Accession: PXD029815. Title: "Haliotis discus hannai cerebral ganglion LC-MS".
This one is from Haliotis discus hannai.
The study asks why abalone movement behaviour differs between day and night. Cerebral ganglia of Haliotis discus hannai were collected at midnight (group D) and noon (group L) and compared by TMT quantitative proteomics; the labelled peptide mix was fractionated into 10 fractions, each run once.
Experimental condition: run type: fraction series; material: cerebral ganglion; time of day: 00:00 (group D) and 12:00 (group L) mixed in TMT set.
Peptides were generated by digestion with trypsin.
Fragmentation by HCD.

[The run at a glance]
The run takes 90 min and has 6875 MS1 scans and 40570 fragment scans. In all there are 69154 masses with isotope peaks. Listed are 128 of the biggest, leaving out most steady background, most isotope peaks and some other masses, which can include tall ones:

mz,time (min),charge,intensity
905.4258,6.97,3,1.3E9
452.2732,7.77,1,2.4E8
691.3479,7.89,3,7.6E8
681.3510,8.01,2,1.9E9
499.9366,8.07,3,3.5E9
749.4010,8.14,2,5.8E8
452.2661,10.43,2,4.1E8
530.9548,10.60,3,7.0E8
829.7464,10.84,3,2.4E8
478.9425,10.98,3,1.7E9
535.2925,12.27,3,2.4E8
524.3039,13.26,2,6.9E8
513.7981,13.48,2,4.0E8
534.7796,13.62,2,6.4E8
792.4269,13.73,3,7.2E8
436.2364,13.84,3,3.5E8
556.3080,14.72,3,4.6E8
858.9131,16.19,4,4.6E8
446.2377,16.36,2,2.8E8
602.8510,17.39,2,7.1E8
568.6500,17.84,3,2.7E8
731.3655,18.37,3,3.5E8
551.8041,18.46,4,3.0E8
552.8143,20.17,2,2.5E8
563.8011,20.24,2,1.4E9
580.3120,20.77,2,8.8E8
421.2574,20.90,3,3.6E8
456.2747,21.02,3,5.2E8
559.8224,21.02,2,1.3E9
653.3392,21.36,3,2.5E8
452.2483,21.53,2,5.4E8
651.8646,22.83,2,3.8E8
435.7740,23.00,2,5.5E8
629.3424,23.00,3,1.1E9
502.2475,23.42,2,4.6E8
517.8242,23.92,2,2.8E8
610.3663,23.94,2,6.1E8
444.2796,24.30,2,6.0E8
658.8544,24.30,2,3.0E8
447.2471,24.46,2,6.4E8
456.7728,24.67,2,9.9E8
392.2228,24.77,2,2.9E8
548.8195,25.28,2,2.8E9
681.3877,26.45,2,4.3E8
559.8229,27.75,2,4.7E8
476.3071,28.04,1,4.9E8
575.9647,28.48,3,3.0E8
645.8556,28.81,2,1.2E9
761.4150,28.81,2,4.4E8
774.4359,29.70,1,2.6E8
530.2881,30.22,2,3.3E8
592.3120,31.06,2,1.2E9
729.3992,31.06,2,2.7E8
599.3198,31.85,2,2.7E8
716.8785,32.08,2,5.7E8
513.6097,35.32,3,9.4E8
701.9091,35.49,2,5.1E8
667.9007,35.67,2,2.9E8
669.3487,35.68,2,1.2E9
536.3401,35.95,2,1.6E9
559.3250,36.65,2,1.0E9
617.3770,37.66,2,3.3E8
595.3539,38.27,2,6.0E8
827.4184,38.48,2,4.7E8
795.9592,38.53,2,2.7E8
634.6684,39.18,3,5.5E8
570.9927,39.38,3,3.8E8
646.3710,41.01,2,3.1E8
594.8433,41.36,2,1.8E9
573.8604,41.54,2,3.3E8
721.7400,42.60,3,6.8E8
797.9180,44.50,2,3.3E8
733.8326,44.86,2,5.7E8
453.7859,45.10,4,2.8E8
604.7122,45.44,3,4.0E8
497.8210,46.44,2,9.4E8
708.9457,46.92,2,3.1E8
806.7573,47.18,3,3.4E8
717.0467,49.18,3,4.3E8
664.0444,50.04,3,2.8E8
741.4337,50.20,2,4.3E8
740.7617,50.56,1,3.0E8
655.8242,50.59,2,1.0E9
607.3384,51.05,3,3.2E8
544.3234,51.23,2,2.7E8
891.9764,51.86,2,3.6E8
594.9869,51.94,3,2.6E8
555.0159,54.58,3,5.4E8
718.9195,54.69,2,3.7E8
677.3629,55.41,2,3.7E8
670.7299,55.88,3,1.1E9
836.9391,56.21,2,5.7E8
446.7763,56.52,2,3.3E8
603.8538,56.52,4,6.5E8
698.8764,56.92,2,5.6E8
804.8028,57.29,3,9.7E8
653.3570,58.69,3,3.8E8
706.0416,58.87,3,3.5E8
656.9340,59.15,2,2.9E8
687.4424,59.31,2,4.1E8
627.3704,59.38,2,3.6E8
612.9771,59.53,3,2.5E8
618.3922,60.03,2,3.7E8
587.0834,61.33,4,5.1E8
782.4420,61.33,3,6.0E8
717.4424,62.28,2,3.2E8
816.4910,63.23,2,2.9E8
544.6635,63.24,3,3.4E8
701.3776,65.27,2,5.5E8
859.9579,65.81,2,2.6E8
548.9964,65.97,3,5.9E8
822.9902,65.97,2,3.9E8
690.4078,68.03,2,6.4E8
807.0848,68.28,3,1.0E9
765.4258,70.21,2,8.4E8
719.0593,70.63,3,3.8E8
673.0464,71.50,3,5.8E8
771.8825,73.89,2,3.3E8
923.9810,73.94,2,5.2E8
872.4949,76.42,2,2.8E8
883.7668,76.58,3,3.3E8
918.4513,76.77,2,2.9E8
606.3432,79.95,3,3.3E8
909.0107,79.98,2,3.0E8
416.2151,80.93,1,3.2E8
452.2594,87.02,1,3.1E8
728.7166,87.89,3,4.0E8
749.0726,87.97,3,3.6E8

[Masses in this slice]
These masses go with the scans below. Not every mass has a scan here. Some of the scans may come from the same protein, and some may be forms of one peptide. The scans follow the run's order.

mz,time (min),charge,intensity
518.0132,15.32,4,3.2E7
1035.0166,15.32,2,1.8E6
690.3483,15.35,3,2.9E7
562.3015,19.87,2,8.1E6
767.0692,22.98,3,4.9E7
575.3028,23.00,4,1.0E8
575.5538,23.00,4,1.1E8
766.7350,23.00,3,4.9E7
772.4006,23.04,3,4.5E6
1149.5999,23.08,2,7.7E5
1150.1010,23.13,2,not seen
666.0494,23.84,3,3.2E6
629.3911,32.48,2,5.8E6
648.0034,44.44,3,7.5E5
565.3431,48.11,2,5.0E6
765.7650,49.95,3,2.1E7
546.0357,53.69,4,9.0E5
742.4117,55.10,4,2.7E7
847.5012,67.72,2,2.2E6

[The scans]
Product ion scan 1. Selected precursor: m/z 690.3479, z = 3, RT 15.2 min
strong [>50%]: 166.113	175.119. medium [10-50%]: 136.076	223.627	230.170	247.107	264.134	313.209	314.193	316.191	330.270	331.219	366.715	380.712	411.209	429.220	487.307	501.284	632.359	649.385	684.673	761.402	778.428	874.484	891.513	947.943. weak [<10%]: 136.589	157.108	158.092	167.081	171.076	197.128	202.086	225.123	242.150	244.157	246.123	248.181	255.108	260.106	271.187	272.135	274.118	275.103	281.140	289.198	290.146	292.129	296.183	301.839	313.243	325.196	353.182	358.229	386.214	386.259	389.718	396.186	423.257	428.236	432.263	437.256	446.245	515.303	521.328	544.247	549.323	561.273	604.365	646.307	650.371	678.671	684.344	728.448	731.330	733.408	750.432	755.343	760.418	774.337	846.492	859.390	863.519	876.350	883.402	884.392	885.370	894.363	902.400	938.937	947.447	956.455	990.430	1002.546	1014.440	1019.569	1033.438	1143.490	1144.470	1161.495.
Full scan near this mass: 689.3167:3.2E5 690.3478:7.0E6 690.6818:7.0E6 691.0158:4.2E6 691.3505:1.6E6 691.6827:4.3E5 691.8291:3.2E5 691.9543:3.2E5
Call: QYK[TMT6plex]EIQMQTEDDRR
Posterior probability: 0.99
From: Paramyosin (A0A286QYA2, Haliotis discus)
Interpreted peaks:
imm. Y	136.076
y1-H2O	157.108
y1-NH3	158.092
y2++	166.113
y1	175.119
y3++	223.627
tag ion	230.170
internal-IQ	242.150
internal-QM	260.106
a2	264.134
y4-H2O++	272.135
b2-H2O	274.118
b2-NH3	275.103
y4++	281.140
b2	292.129
y2-H2O	313.209
y2-NH3	314.193
b3-H2O++	316.191
b3++	325.196
y2	331.219
b4-H2O++	380.712
b4++	389.718
y6++	396.186
y3-H2O	428.236
y3-NH3	429.220
b5-H2O++	437.256
y3	446.245
internal-K[TMT6plex]E	487.307
b6-H2O++	501.284
internal-YK[TMT6plex]	521.328
y4-NH3	544.247
y4	561.273
b3-NH3	632.359
y10++	646.307
b3	649.385
internal-YK[TMT6plex]E	650.371
prec-H2O+++	684.344
prec-NH3+++	684.673
internal-K[TMT6plex]EIQ	728.448
a4	750.432
b4-H2O	760.418
b4-NH3	761.402
y6-NH3	774.337
b4	778.428
a5	863.519
b5-NH3	874.484
b5	891.513
y7-NH3	902.400
b6-NH3	1002.546
b6	1019.569
y8-NH3	1033.438
y9-NH3	1161.495

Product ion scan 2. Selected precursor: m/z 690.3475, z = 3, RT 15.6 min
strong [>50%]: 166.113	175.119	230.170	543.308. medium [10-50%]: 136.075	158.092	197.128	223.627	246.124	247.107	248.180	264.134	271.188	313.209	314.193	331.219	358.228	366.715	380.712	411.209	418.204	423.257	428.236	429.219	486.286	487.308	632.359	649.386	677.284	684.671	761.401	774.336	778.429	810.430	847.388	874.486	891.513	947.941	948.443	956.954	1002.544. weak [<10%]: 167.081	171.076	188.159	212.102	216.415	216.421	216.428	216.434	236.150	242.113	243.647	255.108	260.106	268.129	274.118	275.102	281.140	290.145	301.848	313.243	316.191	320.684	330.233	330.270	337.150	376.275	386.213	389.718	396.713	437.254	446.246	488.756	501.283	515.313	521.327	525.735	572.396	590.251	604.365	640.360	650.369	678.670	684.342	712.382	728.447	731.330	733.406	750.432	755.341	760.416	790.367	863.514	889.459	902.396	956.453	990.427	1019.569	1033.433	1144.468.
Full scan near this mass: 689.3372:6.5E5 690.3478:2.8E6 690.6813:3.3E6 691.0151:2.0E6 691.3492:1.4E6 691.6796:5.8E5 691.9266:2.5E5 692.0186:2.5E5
Same precursor as scan 1 and at about the same time. Shared peaks include that scan's b5, b6, y1, y2, y2++, y3, y3++ and y4++.
Call: QYK[TMT6plex]EIQMQTEDDRR
Posterior probability: 0.99
From: Paramyosin (A0A286QYA2, Haliotis discus)
Interpreted peaks:
imm. Y	136.075
y1-NH3	158.092
y2++	166.113
y1	175.119
y3++	223.627
tag ion	230.170
internal-QM	260.106
a2	264.134
b2-H2O	274.118
b2-NH3	275.102
y4++	281.140
y2-H2O	313.209
y2-NH3	314.193
b3-H2O++	316.191
y2	331.219
y5-NH3++	337.150
b4-H2O++	380.712
b4++	389.718
y3-H2O	428.236
y3-NH3	429.219
b5-H2O++	437.254
y3	446.246
internal-K[TMT6plex]E	487.308
b6-H2O++	501.283
internal-YK[TMT6plex]	521.327
y8++	525.735
b3-NH3	632.359
b3	649.386
internal-YK[TMT6plex]E	650.369
prec-H2O+++	684.342
prec-NH3+++	684.671
internal-K[TMT6plex]EIQ	728.447
a4	750.432
b4-H2O	760.416
b4-NH3	761.401
y6-NH3	774.336
b4	778.429
a5	863.514
b5-NH3	874.486
y12++	889.459
b5	891.513
y7-NH3	902.396
b6-NH3	1002.544
b6	1019.569
y8-NH3	1033.433

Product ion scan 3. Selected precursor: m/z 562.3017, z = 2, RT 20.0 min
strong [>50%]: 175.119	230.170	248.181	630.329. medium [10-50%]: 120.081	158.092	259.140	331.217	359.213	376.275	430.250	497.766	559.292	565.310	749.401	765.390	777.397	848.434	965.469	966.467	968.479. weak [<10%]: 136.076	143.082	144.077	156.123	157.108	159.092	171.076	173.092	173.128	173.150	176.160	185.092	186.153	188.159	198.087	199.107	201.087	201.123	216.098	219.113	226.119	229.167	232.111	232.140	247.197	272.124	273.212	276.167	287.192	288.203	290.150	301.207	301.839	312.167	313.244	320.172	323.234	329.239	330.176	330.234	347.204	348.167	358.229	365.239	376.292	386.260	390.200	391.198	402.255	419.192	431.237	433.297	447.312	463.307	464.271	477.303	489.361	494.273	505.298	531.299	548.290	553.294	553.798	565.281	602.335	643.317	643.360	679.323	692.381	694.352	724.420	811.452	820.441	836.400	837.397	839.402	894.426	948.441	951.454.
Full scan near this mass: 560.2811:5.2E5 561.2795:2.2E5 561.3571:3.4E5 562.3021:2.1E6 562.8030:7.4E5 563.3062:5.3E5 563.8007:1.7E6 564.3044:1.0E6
Call: [TMT6plex]-EAEAFATR
Posterior probability: 0.99
From: Paramyosin (A0A286QYA2, Haliotis discus)
Interpreted peaks:
imm. F	120.081
y1-H2O	157.108
y1-NH3	158.092
internal-AT	173.092
y1	175.119
internal-AE	201.087
internal-AF	219.113
tag ion	230.170
y2-NH3	259.140
internal-AEA	272.124
y2	276.167
internal-AFA	290.150
y3-NH3	330.176
a1	331.217
y3	347.204
b1	359.213
internal-AFAT	391.198
a2	402.255
internal-AEAF	419.192
b2	430.250
y4	494.273
a3	531.299
prec-H2O++	553.294
b3	559.292
y5	565.310
a4	602.335
b4	630.329
y6	694.352
a5	749.401
y7	765.390
b5	777.397
a6	820.441
b6	848.434

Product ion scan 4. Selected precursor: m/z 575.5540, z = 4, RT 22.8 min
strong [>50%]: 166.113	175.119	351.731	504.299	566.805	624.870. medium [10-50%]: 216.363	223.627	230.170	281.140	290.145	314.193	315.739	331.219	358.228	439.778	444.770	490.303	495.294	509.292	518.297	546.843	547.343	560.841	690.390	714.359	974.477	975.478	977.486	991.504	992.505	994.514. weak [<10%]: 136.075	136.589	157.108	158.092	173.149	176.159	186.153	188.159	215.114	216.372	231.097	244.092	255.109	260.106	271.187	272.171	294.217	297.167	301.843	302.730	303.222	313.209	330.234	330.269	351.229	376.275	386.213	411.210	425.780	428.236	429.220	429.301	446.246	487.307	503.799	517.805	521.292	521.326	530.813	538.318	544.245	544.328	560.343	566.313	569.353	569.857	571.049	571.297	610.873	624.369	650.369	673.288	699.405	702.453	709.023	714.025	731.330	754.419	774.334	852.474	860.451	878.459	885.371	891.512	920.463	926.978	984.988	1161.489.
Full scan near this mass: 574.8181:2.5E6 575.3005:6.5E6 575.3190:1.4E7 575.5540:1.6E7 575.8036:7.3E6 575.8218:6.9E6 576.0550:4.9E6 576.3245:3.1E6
Call: [TMT6plex]-QYK[TMT6plex]EIQMQTEDDRR selected as M+1
Posterior probability: 0.99
From: Paramyosin (A0A286QYA2, Haliotis discus)
Interpreted peaks:
imm. Y	136.075
y1-H2O	157.108
y1-NH3	158.092
y2++	166.113
y1	175.119
y3-NH3++	215.114
y3++	223.627
tag ion	230.170
internal-TE	231.097
internal-QM	260.106
y4++	281.140
y2-H2O	313.209
y2-NH3	314.193
a1	330.234
y2	331.219
b1	358.228
y3-H2O	428.236
y3-NH3	429.220
b3++	439.778
y3	446.246
internal-K[TMT6plex]E	487.307
b4-H2O++	495.294
b4++	504.299
b2	521.292
internal-YK[TMT6plex]	521.326
y4-NH3	544.245
b5++	560.841
prec-NH3++++	571.049
prec-NH3++++ isotope	571.297
b6++	624.870
internal-YK[TMT6plex]E	650.369
y5-NH3	673.288
b7++	690.390
b8++	754.419
y6-NH3	774.334
b11++	926.978
b12-H2O++	975.478
y9-NH3	1161.489

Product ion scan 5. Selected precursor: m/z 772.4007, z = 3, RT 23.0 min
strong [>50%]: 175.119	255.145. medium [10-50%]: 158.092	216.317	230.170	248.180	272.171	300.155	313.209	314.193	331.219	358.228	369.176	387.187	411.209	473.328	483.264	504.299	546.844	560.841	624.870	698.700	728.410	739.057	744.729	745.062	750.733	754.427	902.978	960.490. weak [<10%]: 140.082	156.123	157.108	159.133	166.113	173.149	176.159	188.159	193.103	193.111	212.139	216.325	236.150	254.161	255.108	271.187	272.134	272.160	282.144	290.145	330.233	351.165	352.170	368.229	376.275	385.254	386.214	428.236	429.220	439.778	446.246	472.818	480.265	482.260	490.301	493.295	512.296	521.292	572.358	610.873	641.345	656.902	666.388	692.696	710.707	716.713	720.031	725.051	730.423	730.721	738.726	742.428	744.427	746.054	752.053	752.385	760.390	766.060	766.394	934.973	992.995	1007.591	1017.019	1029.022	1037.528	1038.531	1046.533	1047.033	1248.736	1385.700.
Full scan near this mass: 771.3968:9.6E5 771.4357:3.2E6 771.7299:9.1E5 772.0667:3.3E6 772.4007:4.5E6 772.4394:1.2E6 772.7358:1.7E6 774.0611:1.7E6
Call: [TMT6plex]-QYK[TMT6plex]EIQM[Oxidation]QTEDDRR selected as M+1
Posterior probability: 0.99
From: Paramyosin (A0A286QYA2, Haliotis discus)
Interpreted peaks:
y1-H2O	157.108
y1-NH3	158.092
y2++	166.113
y1	175.119
tag ion	230.170
y4-H2O++	272.134
y2-H2O	313.209
y2-NH3	314.193
a1	330.233
y2	331.219
b1	358.228
y3-H2O	428.236
y3-NH3	429.220
b3++	439.778
y3	446.246
a2	493.295
b4++	504.299
b2	521.292
b5++	560.841
b6++	624.870
prec-CH4SO+++	750.733
prec-H2O+++	766.060
prec-NH3+++	766.394
b11++	934.973
b4	1007.591
b6	1248.736

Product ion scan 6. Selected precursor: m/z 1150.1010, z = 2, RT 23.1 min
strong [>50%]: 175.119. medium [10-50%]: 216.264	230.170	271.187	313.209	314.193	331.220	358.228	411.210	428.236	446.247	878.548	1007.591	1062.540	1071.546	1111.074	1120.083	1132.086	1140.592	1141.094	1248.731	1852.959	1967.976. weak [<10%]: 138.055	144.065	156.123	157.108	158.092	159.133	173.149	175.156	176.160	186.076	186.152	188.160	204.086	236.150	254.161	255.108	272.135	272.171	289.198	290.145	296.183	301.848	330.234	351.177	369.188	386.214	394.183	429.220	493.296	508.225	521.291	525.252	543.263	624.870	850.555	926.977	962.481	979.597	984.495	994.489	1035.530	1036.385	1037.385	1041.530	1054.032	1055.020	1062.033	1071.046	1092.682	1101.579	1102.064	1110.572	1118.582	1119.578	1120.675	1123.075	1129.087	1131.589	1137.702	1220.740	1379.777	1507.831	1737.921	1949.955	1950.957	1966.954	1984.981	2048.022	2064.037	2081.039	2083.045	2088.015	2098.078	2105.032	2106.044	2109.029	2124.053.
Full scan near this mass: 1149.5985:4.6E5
Call: [TMT6plex]-QYK[TMT6plex]EIQMQTEDDRR selected as M+1
Posterior probability: 0.99
From: Paramyosin (A0A286QYA2, Haliotis discus)
Interpreted peaks:
y1-H2O	157.108
y1-NH3	158.092
y1	175.119
tag ion	230.170
internal-DR	272.135
y2-H2O	313.209
y2-NH3	314.193
a1	330.234
y2	331.220
b1	358.228
y3-H2O	428.236
y3-NH3	429.220
y3	446.247
a2	493.296
b2	521.291
y4-H2O	543.263
a3	850.555
b3	878.548
b11++	926.977
y13-NH3++	962.481
a4	979.597
b12++	984.495
b4	1007.591
b13-NH3++	1054.032
b13++	1062.540
a5	1092.682
b5	1120.675
prec-H2O++	1140.592
prec-NH3++	1141.094
a6	1220.740
b6	1248.731
b7	1379.777
b8	1507.831
b10	1737.921
b11	1852.959
b12-H2O	1949.955
b12-NH3	1950.957
b12	1967.976

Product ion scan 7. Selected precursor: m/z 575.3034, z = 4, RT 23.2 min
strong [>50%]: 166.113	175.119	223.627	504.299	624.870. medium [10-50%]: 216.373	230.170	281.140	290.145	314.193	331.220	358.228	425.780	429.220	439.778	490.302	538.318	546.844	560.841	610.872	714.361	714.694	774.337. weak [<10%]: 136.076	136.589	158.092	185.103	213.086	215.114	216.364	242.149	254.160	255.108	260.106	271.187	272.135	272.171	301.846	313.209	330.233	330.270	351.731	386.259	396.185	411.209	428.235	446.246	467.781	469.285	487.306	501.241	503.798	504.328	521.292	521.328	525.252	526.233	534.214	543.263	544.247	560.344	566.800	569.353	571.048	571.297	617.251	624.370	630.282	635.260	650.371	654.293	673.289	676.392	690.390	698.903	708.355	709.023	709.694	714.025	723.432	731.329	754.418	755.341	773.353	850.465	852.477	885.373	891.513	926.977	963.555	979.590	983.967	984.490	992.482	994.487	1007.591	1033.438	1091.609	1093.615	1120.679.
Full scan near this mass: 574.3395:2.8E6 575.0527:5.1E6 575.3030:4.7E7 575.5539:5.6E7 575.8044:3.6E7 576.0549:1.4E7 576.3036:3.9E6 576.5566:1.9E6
Compared with scan 1, the neutral mass is about 229.16 Da heavier. Shared peaks include scan 1's y1, y2, y2++, y3, y3++, y4++ and y6++. Shifted by that mass, divided by the ion's charge: that scan's b2 to 521.292, b3++ to 439.778, b4 to 1007.591, b4++ to 504.299, b5 to 1120.679.
Call: [TMT6plex]-QYK[TMT6plex]EIQMQTEDDRR
Posterior probability: 0.99
From: Paramyosin (A0A286QYA2, Haliotis discus)
Interpreted peaks:
imm. Y	136.076
y1-NH3	158.092
y2++	166.113
y1	175.119
y3-NH3++	215.114
y3++	223.627
tag ion	230.170
internal-IQ	242.149
internal-QM	260.106
y4-H2O++	272.135
y4++	281.140
y2-H2O	313.209
y2-NH3	314.193
a1	330.233
y2	331.220
b1	358.228
y6++	396.185
y3-H2O	428.235
y3-NH3	429.220
b3++	439.778
y3	446.246
internal-K[TMT6plex]E	487.306
b4++	504.299
b2	521.292
internal-YK[TMT6plex]	521.328
y4-H2O	543.263
y4-NH3	544.247
b5++	560.841
prec-NH3++++	571.048
prec-NH3++++ isotope	571.297
b6++	624.870
internal-YK[TMT6plex]E	650.371
y5-NH3	673.289
b7++	690.390
b8++	754.418
y6-H2O	773.353
y6-NH3	774.337
b11++	926.977
a4	979.590
b12++	984.490
b4	1007.591
y8-NH3	1033.438
b5	1120.679

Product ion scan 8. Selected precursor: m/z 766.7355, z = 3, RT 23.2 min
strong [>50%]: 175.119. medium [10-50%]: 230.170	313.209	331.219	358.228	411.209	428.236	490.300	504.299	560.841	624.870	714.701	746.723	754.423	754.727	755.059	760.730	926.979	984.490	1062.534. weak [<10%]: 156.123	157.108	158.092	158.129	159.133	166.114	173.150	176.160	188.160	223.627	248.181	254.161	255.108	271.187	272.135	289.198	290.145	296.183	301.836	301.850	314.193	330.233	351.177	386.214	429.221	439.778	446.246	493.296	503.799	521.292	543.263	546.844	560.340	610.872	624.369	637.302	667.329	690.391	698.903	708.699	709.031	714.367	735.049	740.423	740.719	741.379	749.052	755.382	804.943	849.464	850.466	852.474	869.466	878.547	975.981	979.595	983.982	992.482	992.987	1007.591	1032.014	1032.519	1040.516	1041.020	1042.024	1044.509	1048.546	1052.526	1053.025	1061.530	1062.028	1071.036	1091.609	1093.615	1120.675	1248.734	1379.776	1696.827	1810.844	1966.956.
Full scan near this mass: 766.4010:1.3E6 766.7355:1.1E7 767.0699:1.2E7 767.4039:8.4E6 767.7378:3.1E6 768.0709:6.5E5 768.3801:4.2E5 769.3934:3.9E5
Same neutral mass as scan 7, in a different charge state and at about the same time. The peaks in common include that scan's b8++, b11++, b12++, y1, y2, y2++, y3 and y3++.
Call: [TMT6plex]-QYK[TMT6plex]EIQMQTEDDRR
Posterior probability: 0.99
From: Paramyosin (A0A286QYA2, Haliotis discus)
Interpreted peaks:
y1-H2O	157.108
y1-NH3	158.092
y2++	166.114
y1	175.119
y3++	223.627
tag ion	230.170
y4-H2O++	272.135
y2-H2O	313.209
y2-NH3	314.193
a1	330.233
y2	331.219
b1	358.228
y3-H2O	428.236
y3-NH3	429.221
b3++	439.778
y3	446.246
a2	493.296
b4++	504.299
b2	521.292
y4-H2O	543.263
b5++	560.841
b6++	624.870
y10-H2O++	637.302
b7++	690.391
b8++	754.423
prec-H2O+++	760.730
b9++	804.943
b10++	869.466
b3	878.547
b11++	926.979
b12-NH3++	975.981
a4	979.595
b12++	984.490
b4	1007.591
b13++	1062.534
b5	1120.675
b6	1248.734
b7	1379.776

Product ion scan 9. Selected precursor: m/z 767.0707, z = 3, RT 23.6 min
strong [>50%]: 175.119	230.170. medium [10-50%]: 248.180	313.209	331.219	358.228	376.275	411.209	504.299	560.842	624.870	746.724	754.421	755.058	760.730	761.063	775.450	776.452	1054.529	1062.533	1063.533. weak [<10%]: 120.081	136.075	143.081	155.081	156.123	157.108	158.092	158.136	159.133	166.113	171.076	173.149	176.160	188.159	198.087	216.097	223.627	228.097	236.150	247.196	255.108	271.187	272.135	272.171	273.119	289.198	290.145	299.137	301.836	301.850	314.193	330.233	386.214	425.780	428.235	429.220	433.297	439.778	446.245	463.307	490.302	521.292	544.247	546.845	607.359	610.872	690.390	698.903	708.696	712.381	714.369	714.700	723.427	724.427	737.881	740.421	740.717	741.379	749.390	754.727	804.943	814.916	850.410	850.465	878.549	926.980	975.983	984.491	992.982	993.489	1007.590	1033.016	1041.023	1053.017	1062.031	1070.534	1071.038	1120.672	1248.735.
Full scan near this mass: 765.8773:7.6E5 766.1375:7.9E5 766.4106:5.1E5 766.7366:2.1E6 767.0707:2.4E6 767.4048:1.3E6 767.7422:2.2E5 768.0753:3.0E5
Call: [TMT6plex]-QYK[TMT6plex]EIQMQTEDDRR selected as M+1
Posterior probability: 0.99
From: Paramyosin (A0A286QYA2, Haliotis discus)
Interpreted peaks:
imm. Y	136.075
y1-H2O	157.108
y1-NH3	158.092
y2++	166.113
y1	175.119
y3++	223.627
tag ion	230.170
y4-H2O++	272.135
y2-H2O	313.209
y2-NH3	314.193
a1	330.233
y2	331.219
b1	358.228
y3-H2O	428.235
y3-NH3	429.220
b3++	439.778
y3	446.245
b4++	504.299
b2	521.292
y4-NH3	544.247
b5++	560.842
b6++	624.870
b7++	690.390
b8++	754.421
prec-H2O+++	760.730
prec-NH3+++	761.063
b9++	804.943
b3	878.549
b11++	926.980
b12-NH3++	975.983
b12++	984.491
b4	1007.590
b13++	1062.533
b5	1120.672
b6	1248.735

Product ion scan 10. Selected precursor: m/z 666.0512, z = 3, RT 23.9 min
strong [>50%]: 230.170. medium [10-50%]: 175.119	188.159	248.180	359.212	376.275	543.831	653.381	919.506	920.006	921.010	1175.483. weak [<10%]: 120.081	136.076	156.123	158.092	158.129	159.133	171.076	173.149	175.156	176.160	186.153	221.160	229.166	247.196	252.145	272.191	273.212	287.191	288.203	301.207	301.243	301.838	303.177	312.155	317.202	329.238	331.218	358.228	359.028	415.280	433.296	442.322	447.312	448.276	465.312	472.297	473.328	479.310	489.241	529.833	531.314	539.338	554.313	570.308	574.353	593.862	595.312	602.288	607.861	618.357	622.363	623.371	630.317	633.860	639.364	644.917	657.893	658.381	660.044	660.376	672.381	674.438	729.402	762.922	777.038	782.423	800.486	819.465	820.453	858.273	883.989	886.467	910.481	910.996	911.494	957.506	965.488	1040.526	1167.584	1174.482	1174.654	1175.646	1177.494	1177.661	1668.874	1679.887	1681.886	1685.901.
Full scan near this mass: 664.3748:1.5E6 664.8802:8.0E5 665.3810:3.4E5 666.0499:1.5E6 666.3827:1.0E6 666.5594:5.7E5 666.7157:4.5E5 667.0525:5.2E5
Call: [TMT6plex]-ELK[TMT6plex]QEQENYK[TMT6plex]
Posterior probability: 0.99
From: Paramyosin (A0A286QYA2, Haliotis discus)
Interpreted peaks:
imm. Y	136.076
tag ion	230.170
a1	331.218
b1	359.212
y1	376.275
b3++	415.280
b2	472.297
b4++	479.310
y2	539.338
b5++	543.831
b6++	607.861
y3	653.381
prec-H2O+++	660.044
prec-NH3+++	660.376
b7++	672.381
b8++	729.402
y8++	762.922
y4	782.423
y9++	819.465
y5	910.481
y7	1167.584

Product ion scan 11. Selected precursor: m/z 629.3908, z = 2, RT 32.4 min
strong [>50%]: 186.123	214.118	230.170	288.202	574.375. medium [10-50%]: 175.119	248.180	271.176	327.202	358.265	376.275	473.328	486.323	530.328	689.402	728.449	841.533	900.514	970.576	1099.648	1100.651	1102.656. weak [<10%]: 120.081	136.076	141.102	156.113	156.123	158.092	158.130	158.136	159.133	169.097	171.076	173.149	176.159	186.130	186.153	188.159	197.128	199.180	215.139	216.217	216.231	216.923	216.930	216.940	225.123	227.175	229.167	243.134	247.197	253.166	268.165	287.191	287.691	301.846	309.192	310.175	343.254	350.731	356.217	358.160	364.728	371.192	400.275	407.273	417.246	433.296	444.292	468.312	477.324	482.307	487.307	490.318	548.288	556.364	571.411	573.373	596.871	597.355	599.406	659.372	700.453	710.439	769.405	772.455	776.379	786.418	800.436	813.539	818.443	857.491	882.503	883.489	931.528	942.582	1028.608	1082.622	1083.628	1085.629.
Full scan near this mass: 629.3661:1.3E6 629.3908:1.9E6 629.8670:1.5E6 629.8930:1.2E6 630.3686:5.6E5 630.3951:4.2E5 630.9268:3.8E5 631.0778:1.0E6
Call: K[TMT6plex]QLEIEIR
Posterior probability: 0.70
Not ruled out: [TMT6plex]-KQLEIEIR (confidence 0.25)
From: Paramyosin (A0A286QYA2, Haliotis discus)
Interpreted peaks, taking the likeliest candidate:
y1-NH3	158.092
y1	175.119
tag ion	230.170
y2-NH3	271.176
y2	288.202
b4-NH3++	356.217
b4++	364.728
internal-QLE	371.192
y3	417.246
b2-H2O	468.312
b2	486.323
y4	530.328
a3	571.411
b3	599.406
y5	659.372
a4	700.453
b4-H2O	710.439
b4	728.449
y6	772.455
a5	813.539
b5	841.533
y7-H2O	882.503
y7-NH3	883.489
y7	900.514
a6	942.582
b6	970.576

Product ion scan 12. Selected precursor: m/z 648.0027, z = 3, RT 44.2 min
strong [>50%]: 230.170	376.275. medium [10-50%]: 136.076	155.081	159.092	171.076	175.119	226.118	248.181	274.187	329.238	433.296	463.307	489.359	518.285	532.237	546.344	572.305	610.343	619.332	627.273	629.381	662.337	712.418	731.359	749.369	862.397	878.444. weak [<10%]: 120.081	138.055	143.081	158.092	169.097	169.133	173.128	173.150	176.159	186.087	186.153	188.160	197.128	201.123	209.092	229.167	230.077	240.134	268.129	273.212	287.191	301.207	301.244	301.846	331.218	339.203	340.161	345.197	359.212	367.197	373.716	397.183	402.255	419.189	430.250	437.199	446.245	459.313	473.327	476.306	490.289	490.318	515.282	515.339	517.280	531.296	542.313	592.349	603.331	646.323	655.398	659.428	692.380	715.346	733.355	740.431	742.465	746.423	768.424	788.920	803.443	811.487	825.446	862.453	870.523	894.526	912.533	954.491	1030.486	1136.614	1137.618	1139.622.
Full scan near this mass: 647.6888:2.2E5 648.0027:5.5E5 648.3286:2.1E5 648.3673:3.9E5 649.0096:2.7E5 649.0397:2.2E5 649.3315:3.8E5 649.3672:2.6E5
Call: [TMT6plex]-AETMSINDQLSM[Oxidation]K[TMT6plex]
Posterior probability: 0.90
From: Paramyosin (A0A286QYA2, Haliotis discus)
Interpreted peaks:
tag ion	230.170
a1	273.212
b1	301.207
y1	376.275
a2	402.255
b2	430.250
y2-CH4SO	459.313
b3	531.296
y3-CH4SO	546.344
y3	610.343
y4-CH4SO	659.428
b4	662.337
b5-H2O	731.359
b5	749.369
b6	862.453

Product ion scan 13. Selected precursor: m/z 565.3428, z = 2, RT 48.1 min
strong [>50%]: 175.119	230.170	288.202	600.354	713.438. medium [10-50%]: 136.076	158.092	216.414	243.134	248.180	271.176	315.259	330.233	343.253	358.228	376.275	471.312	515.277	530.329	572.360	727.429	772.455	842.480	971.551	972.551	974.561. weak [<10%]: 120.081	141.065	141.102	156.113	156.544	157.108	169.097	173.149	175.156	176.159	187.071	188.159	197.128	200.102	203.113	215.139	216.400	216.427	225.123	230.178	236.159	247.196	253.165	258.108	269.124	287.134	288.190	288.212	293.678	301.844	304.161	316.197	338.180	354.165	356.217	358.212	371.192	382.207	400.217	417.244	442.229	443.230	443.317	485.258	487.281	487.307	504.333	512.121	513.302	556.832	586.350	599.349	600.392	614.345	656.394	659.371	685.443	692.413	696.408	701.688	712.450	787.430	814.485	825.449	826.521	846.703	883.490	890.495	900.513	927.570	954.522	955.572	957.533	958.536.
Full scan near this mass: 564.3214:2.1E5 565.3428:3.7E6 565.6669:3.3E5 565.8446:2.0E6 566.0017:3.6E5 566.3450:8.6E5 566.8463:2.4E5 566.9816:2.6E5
Call: [TMT6plex]-QLEIEIR
Posterior probability: 0.99
From: Paramyosin (A0A286QYA2, Haliotis discus)
Interpreted peaks:
y1-H2O	157.108
y1-NH3	158.092
y1	175.119
internal-LE-CO	215.139
internal-LE-H2O	225.123
tag ion	230.170
internal-LE	243.134
y2-NH3	271.176
y2	288.202
a1	330.233
internal-LEI	356.217
b1	358.228
y3-NH3	400.217
y3	417.244
a2	443.317
b2	471.312
internal-LEIE	485.258
y4-NH3	513.302
y4	530.329
prec-NH3++	556.832
a3	572.360
b3	600.354
y5	659.371
a4	685.443
b4-NH3	696.408
b4	713.438
y6	772.455
a5	814.485
b5-NH3	825.449
b5	842.480
a6	927.570
b6	955.572

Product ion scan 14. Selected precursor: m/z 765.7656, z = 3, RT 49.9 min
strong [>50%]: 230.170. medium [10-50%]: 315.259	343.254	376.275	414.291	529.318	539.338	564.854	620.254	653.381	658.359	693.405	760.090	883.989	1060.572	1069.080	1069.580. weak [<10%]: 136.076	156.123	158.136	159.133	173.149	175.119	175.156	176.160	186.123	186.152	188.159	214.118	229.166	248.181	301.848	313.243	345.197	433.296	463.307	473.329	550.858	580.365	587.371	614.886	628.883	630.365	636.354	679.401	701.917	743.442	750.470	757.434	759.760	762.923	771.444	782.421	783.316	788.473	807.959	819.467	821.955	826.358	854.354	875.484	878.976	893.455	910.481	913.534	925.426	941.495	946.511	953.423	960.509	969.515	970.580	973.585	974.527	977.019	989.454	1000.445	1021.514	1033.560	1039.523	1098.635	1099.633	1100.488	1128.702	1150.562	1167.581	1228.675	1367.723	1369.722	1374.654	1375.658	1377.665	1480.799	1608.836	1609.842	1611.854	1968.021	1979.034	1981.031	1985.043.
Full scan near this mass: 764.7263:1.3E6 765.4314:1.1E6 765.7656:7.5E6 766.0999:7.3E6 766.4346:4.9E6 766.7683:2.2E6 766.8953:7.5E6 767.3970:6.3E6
Compared with scan 10, the neutral mass is about 299.14 Da heavier. Shared peaks include scan 10's y1, y2, y3, y4, y5, y7, y8++ and y9++. Moved by the same mass, divided by the ion's charge: that scan's b1 to 658.359 (b4 here), b2 to 771.444 (b5 here), b3++ to 564.854 (b6++ here), b4++ to 628.883 (b7++ here), b5++ to 693.405 (b8++ here).
Call: [TMT6plex]-LADELK[TMT6plex]QEQENYK[TMT6plex]
Posterior probability: 0.99
From: Paramyosin (A0A286QYA2, Haliotis discus)
Interpreted peaks:
imm. Y	136.076
tag ion	230.170
a1	315.259
b1	343.254
y1	376.275
b2	414.291
b3	529.318
y2	539.338
b6++	564.854
b7++	628.883
a4	630.365
y3-NH3	636.354
y3	653.381
b4	658.359
b8++	693.405
b9++	757.434
prec-H2O+++	759.760
prec-NH3+++	760.090
y8++	762.923
b5	771.444
y4	782.421
y9++	819.467
b10++	821.955
b11++	878.976
y10++	883.989
y5-NH3	893.455
y5	910.481
y11++	941.495
b12++	960.509
y12++	977.019
y6-H2O	1021.514
y6	1039.523
b6	1128.702
y7-NH3	1150.562
y7	1167.581

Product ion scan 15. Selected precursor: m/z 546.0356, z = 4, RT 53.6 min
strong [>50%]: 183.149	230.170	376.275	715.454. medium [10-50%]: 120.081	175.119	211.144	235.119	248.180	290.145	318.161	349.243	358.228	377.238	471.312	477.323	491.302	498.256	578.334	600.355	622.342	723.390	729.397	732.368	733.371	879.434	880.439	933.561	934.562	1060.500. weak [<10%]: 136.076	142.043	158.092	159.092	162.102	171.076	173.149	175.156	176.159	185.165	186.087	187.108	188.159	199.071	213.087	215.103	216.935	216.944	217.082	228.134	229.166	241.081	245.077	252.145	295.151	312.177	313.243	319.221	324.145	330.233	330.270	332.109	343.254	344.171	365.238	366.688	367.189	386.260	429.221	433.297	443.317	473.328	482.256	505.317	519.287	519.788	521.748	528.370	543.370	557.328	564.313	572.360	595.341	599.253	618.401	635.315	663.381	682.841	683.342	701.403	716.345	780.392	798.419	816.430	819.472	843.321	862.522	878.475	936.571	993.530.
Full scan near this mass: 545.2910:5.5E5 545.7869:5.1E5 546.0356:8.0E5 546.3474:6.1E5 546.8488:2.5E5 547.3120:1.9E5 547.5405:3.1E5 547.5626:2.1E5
Call: [TMT6plex]-QIEESEDVANLTMN[Deamidated]K[TMT6plex] selected as M+1
Posterior probability: 0.90
From: Paramyosin (A0A286QYA2, Haliotis discus)
Interpreted peaks:
tag ion	230.170
a1	330.233
internal-SED	332.109
b1	358.228
y1	376.275
a2	443.317
b2	471.312
y2	491.302
a3	572.360
b3	600.355
y3	622.342
a4	701.403
y4	723.390
b4	729.397
b5-H2O	798.419
b5	816.430
b7	1060.500

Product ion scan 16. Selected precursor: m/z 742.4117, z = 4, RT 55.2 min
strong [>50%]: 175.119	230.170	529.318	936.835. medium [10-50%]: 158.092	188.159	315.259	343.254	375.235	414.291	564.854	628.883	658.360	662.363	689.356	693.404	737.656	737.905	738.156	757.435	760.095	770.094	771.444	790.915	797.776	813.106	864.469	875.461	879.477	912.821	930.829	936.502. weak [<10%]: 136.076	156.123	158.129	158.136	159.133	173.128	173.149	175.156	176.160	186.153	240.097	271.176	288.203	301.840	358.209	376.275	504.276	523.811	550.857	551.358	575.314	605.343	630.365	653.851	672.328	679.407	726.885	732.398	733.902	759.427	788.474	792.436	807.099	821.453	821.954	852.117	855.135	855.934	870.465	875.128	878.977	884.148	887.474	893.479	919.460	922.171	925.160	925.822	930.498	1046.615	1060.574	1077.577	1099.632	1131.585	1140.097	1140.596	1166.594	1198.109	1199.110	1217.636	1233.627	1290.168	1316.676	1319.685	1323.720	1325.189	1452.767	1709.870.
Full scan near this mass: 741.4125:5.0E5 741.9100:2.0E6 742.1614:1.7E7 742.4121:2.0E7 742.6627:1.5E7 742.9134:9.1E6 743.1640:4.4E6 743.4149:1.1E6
Call: [TMT6plex]-LADELK[TMT6plex]QEQENYK[TMT6plex]NAESLR selected as M+1
Posterior probability: 0.99
From: Paramyosin (A0A286QYA2, Haliotis discus)
Interpreted peaks:
imm. Y	136.076
y1-NH3	158.092
y1	175.119
tag ion	230.170
y2-NH3	271.176
y2	288.203
a1	315.259
b1	343.254
y3-NH3	358.209
y3	375.235
b2	414.291
y4	504.276
y7++	523.811
b3	529.318
b6++	564.854
y5	575.314
y8++	605.343
b7++	628.883
a4	630.365
y9-NH3++	653.851
b4	658.360
y9++	662.363
y6-NH3	672.328
y6	689.356
b8++	693.404
y10++	726.885
y14+++	732.398
prec-H2O++++	737.656
prec-NH3++++	737.905
prec-NH3++++ isotope	738.156
b9++	757.435
y15+++	770.094
b5	771.444
y11++	790.915
b14+++	797.776
y16+++	813.106
b15+++	821.453
b10++	821.954
b16+++	864.469
b11-NH3++	870.465
y18+++	875.128
y18+++ isotope	875.461
b11++	878.977
b11++ isotope	879.477
b17+++	893.479
y13++	919.460
y7	1046.615
y9	1323.720
y10	1452.767
y12	1709.870

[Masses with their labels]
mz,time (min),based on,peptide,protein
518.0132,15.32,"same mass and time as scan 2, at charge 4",QYK[TMT6plex]EIQMQTEDDRR,Paramyosin (A0A286QYA2)
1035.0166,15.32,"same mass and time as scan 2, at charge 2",QYK[TMT6plex]EIQMQTEDDRR,Paramyosin (A0A286QYA2)
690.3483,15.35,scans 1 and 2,QYK[TMT6plex]EIQMQTEDDRR,Paramyosin (A0A286QYA2)
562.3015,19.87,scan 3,[TMT6plex]-EAEAFATR,Paramyosin (A0A286QYA2)
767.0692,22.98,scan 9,[TMT6plex]-QYK[TMT6plex]EIQMQTEDDRR selected as M+1,Paramyosin (A0A286QYA2)
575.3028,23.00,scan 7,[TMT6plex]-QYK[TMT6plex]EIQMQTEDDRR,Paramyosin (A0A286QYA2)
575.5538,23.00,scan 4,[TMT6plex]-QYK[TMT6plex]EIQMQTEDDRR selected as M+1,Paramyosin (A0A286QYA2)
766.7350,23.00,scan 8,[TMT6plex]-QYK[TMT6plex]EIQMQTEDDRR,Paramyosin (A0A286QYA2)
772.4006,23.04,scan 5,[TMT6plex]-QYK[TMT6plex]EIQM[Oxidation]QTEDDRR selected as M+1,Paramyosin (A0A286QYA2)
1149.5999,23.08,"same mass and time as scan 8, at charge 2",[TMT6plex]-QYK[TMT6plex]EIQMQTEDDRR,Paramyosin (A0A286QYA2)
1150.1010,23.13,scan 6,[TMT6plex]-QYK[TMT6plex]EIQMQTEDDRR selected as M+1,Paramyosin (A0A286QYA2)
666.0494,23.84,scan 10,[TMT6plex]-ELK[TMT6plex]QEQENYK[TMT6plex],Paramyosin (A0A286QYA2)
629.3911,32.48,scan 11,K[TMT6plex]QLEIEIR (site uncertain),Paramyosin (A0A286QYA2)
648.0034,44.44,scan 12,[TMT6plex]-AETMSINDQLSM[Oxidation]K[TMT6plex],Paramyosin (A0A286QYA2)
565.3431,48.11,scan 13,[TMT6plex]-QLEIEIR,Paramyosin (A0A286QYA2)
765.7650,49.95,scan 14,[TMT6plex]-LADELK[TMT6plex]QEQENYK[TMT6plex],Paramyosin (A0A286QYA2)
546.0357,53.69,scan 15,[TMT6plex]-QIEESEDVANLTMN[Deamidated]K[TMT6plex] selected as M+1,Paramyosin (A0A286QYA2)
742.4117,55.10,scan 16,[TMT6plex]-LADELK[TMT6plex]QEQENYK[TMT6plex]NAESLR selected as M+1,Paramyosin (A0A286QYA2)
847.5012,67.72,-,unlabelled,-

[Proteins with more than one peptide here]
- Scans 1, 2, 3, 4, 5, 6, 7, 8, 9, 10, 11, 12, 13, 14, 15 and 16: 9 peptides of Paramyosin (A0A286QYA2, Haliotis discus). These scans cover residues 688-714, 722-729, 769-782, 785-797 and 804-818 of its 860 residues.